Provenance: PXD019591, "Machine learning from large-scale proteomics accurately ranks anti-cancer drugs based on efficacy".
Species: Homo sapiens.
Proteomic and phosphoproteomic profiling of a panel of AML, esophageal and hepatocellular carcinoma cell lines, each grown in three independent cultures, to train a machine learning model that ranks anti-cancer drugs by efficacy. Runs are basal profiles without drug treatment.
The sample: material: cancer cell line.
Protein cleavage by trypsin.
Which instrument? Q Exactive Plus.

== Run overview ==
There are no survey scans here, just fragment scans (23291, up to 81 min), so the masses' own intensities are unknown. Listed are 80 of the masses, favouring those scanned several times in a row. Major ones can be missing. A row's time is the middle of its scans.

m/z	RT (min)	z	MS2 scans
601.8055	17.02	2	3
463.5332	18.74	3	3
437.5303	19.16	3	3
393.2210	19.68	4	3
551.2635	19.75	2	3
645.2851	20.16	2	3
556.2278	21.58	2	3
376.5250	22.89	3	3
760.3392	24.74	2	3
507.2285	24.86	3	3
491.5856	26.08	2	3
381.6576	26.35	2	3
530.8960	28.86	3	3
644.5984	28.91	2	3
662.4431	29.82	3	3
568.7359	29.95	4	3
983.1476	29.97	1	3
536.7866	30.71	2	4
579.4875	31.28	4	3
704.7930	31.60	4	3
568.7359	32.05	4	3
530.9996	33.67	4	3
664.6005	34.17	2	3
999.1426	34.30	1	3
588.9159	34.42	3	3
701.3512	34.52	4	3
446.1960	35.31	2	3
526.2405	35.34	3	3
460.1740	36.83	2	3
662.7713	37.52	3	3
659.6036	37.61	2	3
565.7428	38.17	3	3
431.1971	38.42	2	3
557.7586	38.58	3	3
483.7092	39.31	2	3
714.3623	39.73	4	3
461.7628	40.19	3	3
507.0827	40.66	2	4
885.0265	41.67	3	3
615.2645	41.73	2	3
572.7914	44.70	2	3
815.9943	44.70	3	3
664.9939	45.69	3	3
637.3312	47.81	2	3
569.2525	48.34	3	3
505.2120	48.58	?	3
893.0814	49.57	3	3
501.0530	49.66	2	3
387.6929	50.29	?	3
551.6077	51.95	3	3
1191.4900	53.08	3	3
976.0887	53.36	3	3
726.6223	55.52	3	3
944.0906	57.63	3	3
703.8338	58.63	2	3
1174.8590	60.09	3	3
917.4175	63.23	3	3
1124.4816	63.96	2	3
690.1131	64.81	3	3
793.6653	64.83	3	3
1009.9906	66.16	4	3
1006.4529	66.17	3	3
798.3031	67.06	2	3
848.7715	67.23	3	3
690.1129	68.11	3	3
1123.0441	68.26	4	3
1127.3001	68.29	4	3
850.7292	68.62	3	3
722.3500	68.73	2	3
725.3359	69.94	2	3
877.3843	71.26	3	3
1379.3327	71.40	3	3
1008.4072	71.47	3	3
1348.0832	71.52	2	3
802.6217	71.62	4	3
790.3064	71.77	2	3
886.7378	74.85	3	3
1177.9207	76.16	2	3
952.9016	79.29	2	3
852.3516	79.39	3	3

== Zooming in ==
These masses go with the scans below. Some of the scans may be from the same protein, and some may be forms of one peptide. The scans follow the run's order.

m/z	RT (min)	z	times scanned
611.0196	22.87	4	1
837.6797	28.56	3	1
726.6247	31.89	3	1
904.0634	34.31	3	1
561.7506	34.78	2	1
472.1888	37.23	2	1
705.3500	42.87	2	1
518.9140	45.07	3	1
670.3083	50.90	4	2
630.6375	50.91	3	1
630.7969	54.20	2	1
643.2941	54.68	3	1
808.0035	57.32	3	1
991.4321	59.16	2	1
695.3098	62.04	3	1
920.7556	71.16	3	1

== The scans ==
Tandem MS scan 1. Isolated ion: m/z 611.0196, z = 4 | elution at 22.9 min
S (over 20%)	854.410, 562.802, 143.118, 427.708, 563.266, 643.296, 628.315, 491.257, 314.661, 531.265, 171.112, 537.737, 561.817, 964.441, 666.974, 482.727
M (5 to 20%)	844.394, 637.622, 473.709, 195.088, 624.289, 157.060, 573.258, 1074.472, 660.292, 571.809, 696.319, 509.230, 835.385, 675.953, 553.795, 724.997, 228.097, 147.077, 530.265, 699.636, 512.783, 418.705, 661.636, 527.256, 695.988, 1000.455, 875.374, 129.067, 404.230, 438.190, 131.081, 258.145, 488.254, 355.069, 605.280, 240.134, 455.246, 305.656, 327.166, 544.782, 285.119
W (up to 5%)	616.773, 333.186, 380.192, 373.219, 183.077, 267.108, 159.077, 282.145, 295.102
Identified fragments: y3+ 333.19, y5+ 491.26, y6+ 628.32, y6++ 314.66, y8+ 854.41, y8++ 427.71, y10++ 527.26, y15++ 844.39, y15+++ 563.27, y19+++ 675.95, y20+++ 699.64, b2+ 171.11, b3+ 258.15, y6-H2O++ 305.66, y8-H2O++ 418.71, y9-H2O++ 482.73, y15-H2O++ 835.39, b3-H2O+ 240.13, b4-H2O+ 327.17, a2+ 143.12, int. AG 129.07, int. SA-CO 131.08, int. SA 159.08, int. EH 267.11
Ranked matches:
* GLSSAGGGS[+79.9663]PHREDAQPEHSASAR [0.95]
From: Transcription factor IIIB 90 kDa subunit (BRF1, Q92994)

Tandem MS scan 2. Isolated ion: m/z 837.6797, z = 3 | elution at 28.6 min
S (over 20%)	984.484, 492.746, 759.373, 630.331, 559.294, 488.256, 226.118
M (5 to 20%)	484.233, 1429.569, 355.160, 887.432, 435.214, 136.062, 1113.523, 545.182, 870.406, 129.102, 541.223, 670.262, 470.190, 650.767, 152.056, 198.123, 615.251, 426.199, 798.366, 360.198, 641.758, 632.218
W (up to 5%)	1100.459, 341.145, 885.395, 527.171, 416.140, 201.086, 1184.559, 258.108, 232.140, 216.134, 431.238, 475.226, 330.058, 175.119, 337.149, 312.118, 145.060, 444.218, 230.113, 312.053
Identified fragments: y1+ 175.12, y2+ 232.14, y3+ 360.20, y4+ 431.24, y5+ 488.26, y6+ 559.29, y7+ 630.33, y8+ 759.37, y9+ 887.43, y9++ 444.22, y10+ 984.48, y10++ 492.75, y11+ 1113.52, y12+ 1184.56, b2+ 145.06, y9-NH3+ 870.41, y9-H2O++ 435.21, y10-NH3++ 484.23, b5-H3PO4+ 416.14, b6-H3PO4+ 545.18, b7-H3PO4+ 632.22, b10-NH3++ 527.17, b12-H3PO4++ 615.25, b13-H3PO4++ 650.77, b14-H3PO4+ 1429.57, int. PQ-CO 198.12, int. EA 201.09, int. SK 216.13, int. PQ 226.12, int. QE-CO 230.11, int. QE 258.11, int. EPQ-H2O 337.15, int. PDQ 341.15, int. EPQ 355.16, int. AEPQ 426.20, int. PDQE 470.19, int. PDQEA 541.22, int. PDQEAE 670.26
Ranked matches:
* SGS[+79.9663]DSESKPDQEAEPQEAAGAQGR [0.45]
* SGSDS[+79.9663]ESKPDQEAEPQEAAGAQGR [0.30]
* S[+79.9663]GSDSESKPDQEAEPQEAAGAQGR [0.10]
* SGSDSES[+79.9663]KPDQEAEPQEAAGAQGR [0.10]
The fragments leave the site open.
From: Band 4.1-like protein 3 (EPB41L3, Q9Y2J2)

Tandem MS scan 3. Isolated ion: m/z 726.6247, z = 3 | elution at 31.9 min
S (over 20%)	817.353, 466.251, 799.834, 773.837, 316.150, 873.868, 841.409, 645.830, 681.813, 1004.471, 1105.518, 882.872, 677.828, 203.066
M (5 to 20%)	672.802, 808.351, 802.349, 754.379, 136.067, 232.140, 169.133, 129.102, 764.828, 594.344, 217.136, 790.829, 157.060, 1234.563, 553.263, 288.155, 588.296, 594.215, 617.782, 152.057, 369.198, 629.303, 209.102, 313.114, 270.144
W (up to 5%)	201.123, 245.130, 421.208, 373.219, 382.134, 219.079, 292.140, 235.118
Identified fragments: y2+ 232.14, y3+ 369.20, y4+ 466.25, y5+ 594.34, y6+ 754.38, y7+ 841.41, y7++ 421.21, y8+ 1004.47, y9+ 1105.52, y9++ 553.26, y10+ 1234.56, y10++ 617.78, y11++ 681.81, b2+ 203.07, b3+ 316.15, y11-H2O++ 672.80, y13-H3PO4++ 773.84, y14-H3PO4++ 817.35, y15-H3PO4++ 882.87, a3+ 288.16, int. IM-CO 217.14, int. MS 219.08, int. PH 235.12, int. IM 245.13, int. PHG 292.14
Ranked matches:
* SDIMSS[+79.9663]DQETYSC[+57.0215]KPHGR [0.95]
From: Centrosomal protein of 170 kDa (CEP170, Q5SW79)

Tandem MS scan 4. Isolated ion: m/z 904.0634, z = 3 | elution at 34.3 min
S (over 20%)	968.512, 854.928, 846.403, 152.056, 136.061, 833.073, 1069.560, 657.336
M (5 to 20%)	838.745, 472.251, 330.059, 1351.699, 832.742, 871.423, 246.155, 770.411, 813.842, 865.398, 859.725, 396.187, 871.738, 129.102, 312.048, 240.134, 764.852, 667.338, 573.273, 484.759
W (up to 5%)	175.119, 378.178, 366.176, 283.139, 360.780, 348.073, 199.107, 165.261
Identified fragments: y1+ 175.12, y2+ 246.16, y4+ 472.25, y6+ 657.34, y7+ 770.41, y9+ 968.51, y9++ 484.76, y10+ 1069.56, y13+ 1351.70, b2+ 240.13, y13-H2O++ 667.34, b4-H3PO4+ 396.19, int. PGQ 283.14
Ranked matches:
* [-17.0265]-QKSS[+79.9663]PVNNHHS[+79.9663]PGQTPTLGQPEAR [0.70]
* [-17.0265]-QKS[+79.9663]SPVNNHHS[+79.9663]PGQTPTLGQPEAR [0.20]
The fragments leave the site open.
From: Centrosomal protein of 170 kDa (CEP170, Q5SW79) (or a close relative)

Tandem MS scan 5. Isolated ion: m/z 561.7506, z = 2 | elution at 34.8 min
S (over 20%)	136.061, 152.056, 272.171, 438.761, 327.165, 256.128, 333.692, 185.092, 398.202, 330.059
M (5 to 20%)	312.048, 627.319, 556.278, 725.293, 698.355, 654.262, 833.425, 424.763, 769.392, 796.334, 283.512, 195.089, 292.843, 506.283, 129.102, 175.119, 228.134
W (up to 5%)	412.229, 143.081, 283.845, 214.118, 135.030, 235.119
Identified fragments: y1+ 175.12, y2+ 272.17, y6+ 654.26, y7+ 725.29, y8+ 796.33, b2+ 185.09, b3+ 256.13, b4+ 327.17, b5+ 398.20, y4-H3PO4+ 412.23, y6-H3PO4+ 556.28, y7-H3PO4+ 627.32, y8-H3PO4+ 698.36, y9-H3PO4+ 769.39, a3+ 228.13, int. AA 143.08, int. AAA 214.12
Ranked matches:
* [+42.0106]-AAAAAAGSGT[+79.9663]PR [0.95]
From: DNA polymerase epsilon subunit 4 (POLE4, Q9NR33)

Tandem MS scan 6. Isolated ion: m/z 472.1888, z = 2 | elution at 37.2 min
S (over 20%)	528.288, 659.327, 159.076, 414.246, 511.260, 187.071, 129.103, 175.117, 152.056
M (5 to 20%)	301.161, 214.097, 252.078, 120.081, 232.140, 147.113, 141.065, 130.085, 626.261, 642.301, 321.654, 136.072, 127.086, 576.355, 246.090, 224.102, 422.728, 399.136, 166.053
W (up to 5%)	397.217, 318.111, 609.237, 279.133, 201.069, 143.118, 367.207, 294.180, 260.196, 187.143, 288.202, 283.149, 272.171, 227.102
Identified fragments: y1+ 175.12, y2+ 232.14, y3+ 399.14, y5+ 626.26, b2+ 187.07, b3+ 318.11, y3-H3PO4+ 301.16, y4-H3PO4+ 414.25, y5-H3PO4+ 528.29, y5-NH3+ 609.24, y6-H3PO4+ 659.33, a2+ 159.08, int. MN 246.09
Ranked matches:
* DAMNLS[+79.9663]GR [0.99]
From: Serine/threonine-protein kinase WNK1 (WNK1, Q9H4A3)

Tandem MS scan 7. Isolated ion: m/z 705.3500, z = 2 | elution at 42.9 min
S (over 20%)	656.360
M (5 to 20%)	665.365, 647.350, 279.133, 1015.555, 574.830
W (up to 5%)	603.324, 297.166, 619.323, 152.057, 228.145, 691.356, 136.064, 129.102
Identified fragments: y2+ 279.13, y5+ 603.32, y9+ 1015.56, b2+ 228.15, b3-H3PO4+ 297.17, parent-H3PO4++ 656.36
Ranked matches:
* RAS[+79.9663]ALIDRPAPY [0.85]
* none of these [0.15]
From: Band 4.1-like protein 3 (EPB41L3, Q9Y2J2)

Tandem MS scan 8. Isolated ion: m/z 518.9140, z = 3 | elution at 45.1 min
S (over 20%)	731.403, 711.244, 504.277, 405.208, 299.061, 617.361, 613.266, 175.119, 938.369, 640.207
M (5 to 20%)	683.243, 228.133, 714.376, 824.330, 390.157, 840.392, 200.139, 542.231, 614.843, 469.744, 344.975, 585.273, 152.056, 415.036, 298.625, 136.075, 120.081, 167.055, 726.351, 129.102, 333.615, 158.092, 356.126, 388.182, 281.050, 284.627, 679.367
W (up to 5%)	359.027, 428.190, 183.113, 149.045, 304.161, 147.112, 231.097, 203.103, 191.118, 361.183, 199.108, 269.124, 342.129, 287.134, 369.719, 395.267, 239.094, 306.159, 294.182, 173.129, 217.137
Identified fragments: y1+ 175.12, y2+ 304.16, y3+ 405.21, y4+ 504.28, y5+ 617.36, y6+ 731.40, b5+ 640.21, b6+ 711.24, b6++ 356.13, b7+ 824.33, b8+ 938.37, y1-NH3+ 158.09, y2-NH3+ 287.13, y3-NH3+ 388.18, y6-NH3+ 714.38, b4-H3PO4+ 428.19, b5-H3PO4+ 542.23, b6-H3PO4+ 613.27, b7-H3PO4+ 726.35, b8-H3PO4+ 840.39, int. LN-CO 200.14, int. TE-CO 203.10, int. LN 228.13, int. TE 231.10
Ranked matches:
* SRS[+79.9663]DNALNLVTER [0.60]
* S[+79.9663]RSDNALNLVTER [0.40]
The fragments leave the site open.
From: Prickle-like protein 1 (PRICKLE1, Q96MT3)

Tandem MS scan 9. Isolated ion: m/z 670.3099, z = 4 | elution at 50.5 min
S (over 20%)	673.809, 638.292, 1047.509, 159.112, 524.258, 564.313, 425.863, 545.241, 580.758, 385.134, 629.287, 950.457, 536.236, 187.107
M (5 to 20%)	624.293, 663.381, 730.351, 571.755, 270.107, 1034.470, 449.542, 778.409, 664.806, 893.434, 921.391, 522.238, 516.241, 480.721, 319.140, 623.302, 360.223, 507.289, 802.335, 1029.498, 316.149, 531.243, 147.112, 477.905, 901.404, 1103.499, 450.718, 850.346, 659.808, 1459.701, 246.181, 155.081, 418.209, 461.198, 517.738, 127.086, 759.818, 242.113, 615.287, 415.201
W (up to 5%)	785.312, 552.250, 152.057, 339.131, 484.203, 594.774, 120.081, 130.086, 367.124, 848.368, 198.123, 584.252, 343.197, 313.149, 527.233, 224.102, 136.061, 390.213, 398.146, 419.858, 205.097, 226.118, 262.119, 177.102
Identified fragments: no assignments
Ranked matches: not identified

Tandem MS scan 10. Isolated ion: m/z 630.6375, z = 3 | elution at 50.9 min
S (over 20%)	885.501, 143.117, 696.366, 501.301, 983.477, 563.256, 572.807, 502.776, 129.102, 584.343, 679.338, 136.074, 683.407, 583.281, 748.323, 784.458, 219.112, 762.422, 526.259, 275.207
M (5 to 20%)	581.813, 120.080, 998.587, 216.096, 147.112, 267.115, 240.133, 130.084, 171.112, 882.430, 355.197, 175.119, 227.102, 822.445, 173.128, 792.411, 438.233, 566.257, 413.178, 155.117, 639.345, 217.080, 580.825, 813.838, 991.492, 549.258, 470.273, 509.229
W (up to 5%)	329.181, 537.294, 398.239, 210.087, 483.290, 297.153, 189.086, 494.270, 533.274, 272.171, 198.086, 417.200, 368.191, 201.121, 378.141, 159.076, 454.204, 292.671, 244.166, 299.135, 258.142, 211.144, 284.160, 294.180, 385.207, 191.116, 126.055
Identified fragments: y1+ 147.11, y2+ 275.21, y4+ 501.30, y7+ 882.43, y8+ 983.48, b2+ 171.11, b3+ 258.14, y1-H2O+ 129.10, y1-NH3+ 130.08, y4-H2O+ 483.29, y5-H3PO4+ 584.34, y5-H3PO4++ 292.67, y6-H3PO4+ 683.41, y7-H3PO4+ 784.46, y8-H3PO4+ 885.50, y9-H3PO4+ 998.59, b3-H2O+ 240.13, b4-H2O+ 368.19, b6-H3PO4+ 583.28, b7-H3PO4+ 696.37, a2+ 143.12, int. IS-CO 173.13, int. SQ-H2O 198.09, int. IS 201.12, int. SQ 216.10, int. PE 227.10, int. ISQ 329.18, int. PEK 355.20, int. VT[+79.9663]P 378.14
Ranked matches:
* GISQT[+79.9663]NLITTVT[+79.9663]PEKK [0.60]
* GIS[+79.9663]QTNLITTVT[+79.9663]PEKK [0.40]
The fragments leave the site open.
From: Band 4.1-like protein 3 (EPB41L3, Q9Y2J2)

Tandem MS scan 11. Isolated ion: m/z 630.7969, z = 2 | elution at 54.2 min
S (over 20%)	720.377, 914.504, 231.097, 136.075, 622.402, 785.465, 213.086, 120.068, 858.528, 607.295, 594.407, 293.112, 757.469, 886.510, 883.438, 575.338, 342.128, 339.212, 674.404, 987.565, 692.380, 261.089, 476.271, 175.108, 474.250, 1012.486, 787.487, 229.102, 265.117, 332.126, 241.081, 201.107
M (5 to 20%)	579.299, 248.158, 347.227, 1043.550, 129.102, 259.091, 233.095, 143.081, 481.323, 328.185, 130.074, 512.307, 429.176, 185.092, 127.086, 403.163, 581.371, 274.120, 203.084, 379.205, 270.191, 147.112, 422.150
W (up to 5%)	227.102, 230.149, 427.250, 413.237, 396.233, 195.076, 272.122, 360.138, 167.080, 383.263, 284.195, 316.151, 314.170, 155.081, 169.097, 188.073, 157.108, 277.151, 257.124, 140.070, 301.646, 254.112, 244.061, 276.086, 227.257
Identified fragments: y1+ 120.07, b2+ 270.19, b5+ 607.30, b6+ 720.38, b7+ 883.44, b8+ 1012.49, y2-H2O+ 231.10, y3-H2O+ 360.14, b3-H3PO4+ 339.21, b4-H3PO4+ 396.23, b6-H3PO4+ 622.40, b7-H3PO4+ 785.47, b8-H3PO4+ 914.50, b9-H3PO4+ 1043.55, a5+ 579.30, a6+ 692.38, int. EE-H2O 241.08, int. EE 259.09, int. YE-CO 265.12, int. GLI 284.20, int. YE 293.11, Y immonium 136.08
Ranked matches:
* RIS[+79.9663]GLIYEET [0.99]
From: Histone H4 (H4C1, P62805)

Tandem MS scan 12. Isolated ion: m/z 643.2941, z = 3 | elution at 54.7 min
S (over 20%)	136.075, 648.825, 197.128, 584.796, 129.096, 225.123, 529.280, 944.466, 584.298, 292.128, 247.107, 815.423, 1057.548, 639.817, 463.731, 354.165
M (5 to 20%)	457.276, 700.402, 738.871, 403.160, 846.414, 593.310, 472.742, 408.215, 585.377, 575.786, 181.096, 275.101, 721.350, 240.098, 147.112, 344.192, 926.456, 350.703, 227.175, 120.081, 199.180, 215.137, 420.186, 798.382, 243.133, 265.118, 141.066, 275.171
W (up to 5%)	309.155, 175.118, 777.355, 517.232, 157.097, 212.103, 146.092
Identified fragments: y1+ 147.11, y2+ 275.17, b2+ 225.12, b3+ 354.17, b4+ 517.23, y3-H3PO4+ 344.19, y4-H3PO4+ 457.28, y6-H3PO4+ 700.40, y6-H3PO4++ 350.70, y7-H3PO4+ 815.42, y7-H3PO4++ 408.22, y8-H3PO4+ 944.47, y8-H3PO4++ 472.74, y9-H3PO4+ 1057.55, y9-H3PO4++ 529.28, y10-H3PO4++ 593.31, y12-H3PO4++ 738.87, a2+ 197.13, int. LE-CO 215.14, int. LE 243.13, int. YQ 292.13, int. YQQ 420.19, Y immonium 136.08
Ranked matches:
* [-17.0265]-QLEYQQLEDDKLS[+79.9663]QK [0.99]
From: Band 4.1-like protein 3 (EPB41L3, Q9Y2J2)

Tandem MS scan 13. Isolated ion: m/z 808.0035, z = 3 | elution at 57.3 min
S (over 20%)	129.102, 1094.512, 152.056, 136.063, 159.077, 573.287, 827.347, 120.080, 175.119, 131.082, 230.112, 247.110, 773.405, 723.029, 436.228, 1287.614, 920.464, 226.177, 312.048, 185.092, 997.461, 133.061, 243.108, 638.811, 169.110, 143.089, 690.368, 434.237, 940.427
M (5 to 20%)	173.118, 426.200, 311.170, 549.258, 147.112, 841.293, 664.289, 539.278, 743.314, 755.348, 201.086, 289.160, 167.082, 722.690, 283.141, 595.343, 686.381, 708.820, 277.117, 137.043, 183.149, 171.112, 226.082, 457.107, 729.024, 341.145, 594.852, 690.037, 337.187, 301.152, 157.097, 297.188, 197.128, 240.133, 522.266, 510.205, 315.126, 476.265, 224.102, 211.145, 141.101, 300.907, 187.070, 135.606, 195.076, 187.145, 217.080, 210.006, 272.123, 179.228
Identified fragments: y1+ 175.12, y2+ 289.16, y3+ 436.23, y4+ 573.29, y5+ 686.38, y6+ 773.41, y7+ 920.46, b2+ 159.08, b3+ 230.11, b4+ 301.15, b4-H2O+ 283.14, a2+ 131.08, int. AAE 272.12, F immonium 120.08
Ranked matches:
* SAAAEFENAES[+79.9663]EADFSIHFNR [0.99]
From: Centrosomal protein of 170 kDa (CEP170, Q5SW79) (or a close relative)

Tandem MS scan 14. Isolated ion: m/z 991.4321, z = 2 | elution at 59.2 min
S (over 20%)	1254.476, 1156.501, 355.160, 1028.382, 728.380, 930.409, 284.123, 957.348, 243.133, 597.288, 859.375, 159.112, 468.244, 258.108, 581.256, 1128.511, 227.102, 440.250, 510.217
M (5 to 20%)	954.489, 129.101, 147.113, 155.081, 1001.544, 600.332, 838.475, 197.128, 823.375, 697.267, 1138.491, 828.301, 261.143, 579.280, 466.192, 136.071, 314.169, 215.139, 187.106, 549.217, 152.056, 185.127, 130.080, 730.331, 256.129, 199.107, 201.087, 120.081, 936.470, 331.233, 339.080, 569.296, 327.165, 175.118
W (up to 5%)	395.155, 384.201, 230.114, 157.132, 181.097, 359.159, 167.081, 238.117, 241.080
Identified fragments: y2+ 261.14, y7+ 728.38, b7+ 697.27, b8+ 828.30, b9+ 957.35, b10+ 1028.38, b12+ 1254.48, y2-H2O+ 243.13, y9-H2O+ 936.47, b4-H2O+ 384.20, b8-H3PO4+ 730.33, b9-H3PO4+ 859.38, b10-H3PO4+ 930.41, b12-H3PO4+ 1156.50, int. PG 155.08, int. AL-CO 157.13, int. AL 185.13, int. PE-CO 199.11, int. EA 201.09, int. PE 227.10, int. GEA 258.11, int. EPG 284.12, int. EAL 314.17, int. PGEA 355.16, int. PGEAL 468.24, int. PEPGE 510.22, int. PEPGEA 581.26, int. PGEALE 597.29
Ranked matches:
* RGSTS[+79.9663]GAMEAPEPGEALEL [0.40]
* RGS[+79.9663]TSGAMEAPEPGEALEL [0.30]
* RGST[+79.9663]SGAMEAPEPGEALEL [0.20]
The fragments leave the site open.
From: INO80 complex subunit B (INO80B, Q9C086)

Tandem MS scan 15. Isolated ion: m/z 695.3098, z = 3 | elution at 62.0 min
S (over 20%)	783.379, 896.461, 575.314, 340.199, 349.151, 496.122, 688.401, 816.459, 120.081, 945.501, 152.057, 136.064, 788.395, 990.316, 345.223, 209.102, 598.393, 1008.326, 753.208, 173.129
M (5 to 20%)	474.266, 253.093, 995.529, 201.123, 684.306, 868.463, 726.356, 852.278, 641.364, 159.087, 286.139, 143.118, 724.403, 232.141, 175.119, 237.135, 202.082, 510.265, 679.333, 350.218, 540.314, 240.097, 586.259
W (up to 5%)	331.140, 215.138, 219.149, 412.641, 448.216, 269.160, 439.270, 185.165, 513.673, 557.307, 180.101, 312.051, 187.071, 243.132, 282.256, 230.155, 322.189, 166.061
Identified fragments: y1+ 175.12, y2+ 232.14, y3+ 345.22, y4+ 474.27, y5+ 575.31, y6+ 688.40, y7+ 816.46, y8+ 945.50, b2+ 253.09, b3+ 496.12, b5+ 753.21, b6+ 852.28, b8++ 513.67, y5-H2O+ 557.31, b8-H2O+ 1008.33
Ranked matches:
* DHY[+79.9663]PC[+57.0215]VSSLEQLTELGR [0.99]
From: Cytoskeleton-associated protein 2 (CKAP2, Q8WWK9)

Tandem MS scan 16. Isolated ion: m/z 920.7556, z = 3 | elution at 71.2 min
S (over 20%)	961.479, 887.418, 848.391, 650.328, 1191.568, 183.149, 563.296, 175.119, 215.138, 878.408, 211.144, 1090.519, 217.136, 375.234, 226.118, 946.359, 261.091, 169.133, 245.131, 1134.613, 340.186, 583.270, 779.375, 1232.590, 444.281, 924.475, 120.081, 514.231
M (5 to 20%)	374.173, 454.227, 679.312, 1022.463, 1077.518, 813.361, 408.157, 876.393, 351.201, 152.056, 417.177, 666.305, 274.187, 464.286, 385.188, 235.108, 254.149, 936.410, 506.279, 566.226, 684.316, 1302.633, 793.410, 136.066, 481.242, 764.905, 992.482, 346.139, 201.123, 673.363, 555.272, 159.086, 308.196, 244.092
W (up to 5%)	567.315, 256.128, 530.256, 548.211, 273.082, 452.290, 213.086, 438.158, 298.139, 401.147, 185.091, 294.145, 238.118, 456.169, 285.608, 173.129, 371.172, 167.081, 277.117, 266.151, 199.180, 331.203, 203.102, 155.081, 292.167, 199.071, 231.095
Identified fragments: y1+ 175.12, y2+ 274.19, y3+ 375.23, y4+ 506.28, y5+ 563.30, y6+ 650.33, y7+ 779.38, y8+ 946.36, y16++ 936.41, b2+ 245.13, b3+ 374.17, b6+ 679.31, y8-H3PO4+ 848.39, y9-H3PO4+ 961.48, y9-H3PO4++ 481.24, y10-H3PO4+ 1090.52, y11-H3PO4+ 1191.57, y16-H3PO4++ 887.42, y18-H3PO4++ 992.48, a2+ 217.14, int. TV-CO 173.13, int. PL-CO 183.15, int. TV 201.12, int. ET-CO 203.10, int. PL 211.14, int. ET-H2O 213.09, int. ET 231.10, int. FS 235.11, int. SAP-H2O 238.12, int. EN 244.09, int. SAP 256.13, int. ME 261.09, int. EF 277.12, int. PLP 308.20, int. PLE 340.19, int. MEF 408.16, int. PLEN 454.23, int. PLENE 583.27, int. PLENET 684.32, F immonium 120.08
Ranked matches:
* IMEFSAPLPLENETEIS[+79.9663]ESGMTVR [0.99]
From: Centrosomal protein of 170 kDa (CEP170, Q5SW79)

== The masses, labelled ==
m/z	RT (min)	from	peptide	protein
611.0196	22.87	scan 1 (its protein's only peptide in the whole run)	GLSSAGGGS[+79.9663]PHREDAQPEHSASAR	BRF1 (rests on one peptide)
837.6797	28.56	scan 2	SGS[+79.9663]DSESKPDQEAEPQEAAGAQGR (site uncertain)	EPB41L3
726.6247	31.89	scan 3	SDIMSS[+79.9663]DQETYSC[+57.0215]KPHGR	CEP170
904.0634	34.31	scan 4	[-17.0265]-QKSS[+79.9663]PVNNHHS[+79.9663]PGQTPTLGQPEAR (site uncertain)	CEP170 (or a close relative)
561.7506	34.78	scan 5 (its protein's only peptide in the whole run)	[+42.0106]-AAAAAAGSGT[+79.9663]PR	POLE4 (rests on one peptide)
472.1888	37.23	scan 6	DAMNLS[+79.9663]GR	WNK1
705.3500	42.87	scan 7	RAS[+79.9663]ALIDRPAPY	EPB41L3
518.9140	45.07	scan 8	SRS[+79.9663]DNALNLVTER (site uncertain)	PRICKLE1
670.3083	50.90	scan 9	no label	-
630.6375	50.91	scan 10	GISQT[+79.9663]NLITTVT[+79.9663]PEKK (site uncertain)	EPB41L3
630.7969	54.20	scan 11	RIS[+79.9663]GLIYEET	H4C1
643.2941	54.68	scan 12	[-17.0265]-QLEYQQLEDDKLS[+79.9663]QK	EPB41L3
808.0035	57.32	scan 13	SAAAEFENAES[+79.9663]EADFSIHFNR	CEP170 (or a close relative)
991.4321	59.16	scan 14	RGSTS[+79.9663]GAMEAPEPGEALEL (site uncertain)	INO80B
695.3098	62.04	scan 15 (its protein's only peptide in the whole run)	DHY[+79.9663]PC[+57.0215]VSSLEQLTELGR	CKAP2 (rests on one peptide)
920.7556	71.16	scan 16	IMEFSAPLPLENETEIS[+79.9663]ESGMTVR	CEP170

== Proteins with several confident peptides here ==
- Scans 2, 7, 10 and 12: 4 peptides of Band 4.1-like protein 3 (EPB41L3, Q9Y2J2). These scans cover residues 5-28, 76-90, 418-429 and 458-473 of its 1087 residues.
- Scans 3, 4, 13 and 16: 4 peptides of Centrosomal protein of 170 kDa (CEP170, Q5SW79). These scans cover residues 603-626, 1037-1054, 1519-1542 and 1550-1570 of its 1584 residues. 2 of the peptides could also come from a close relative.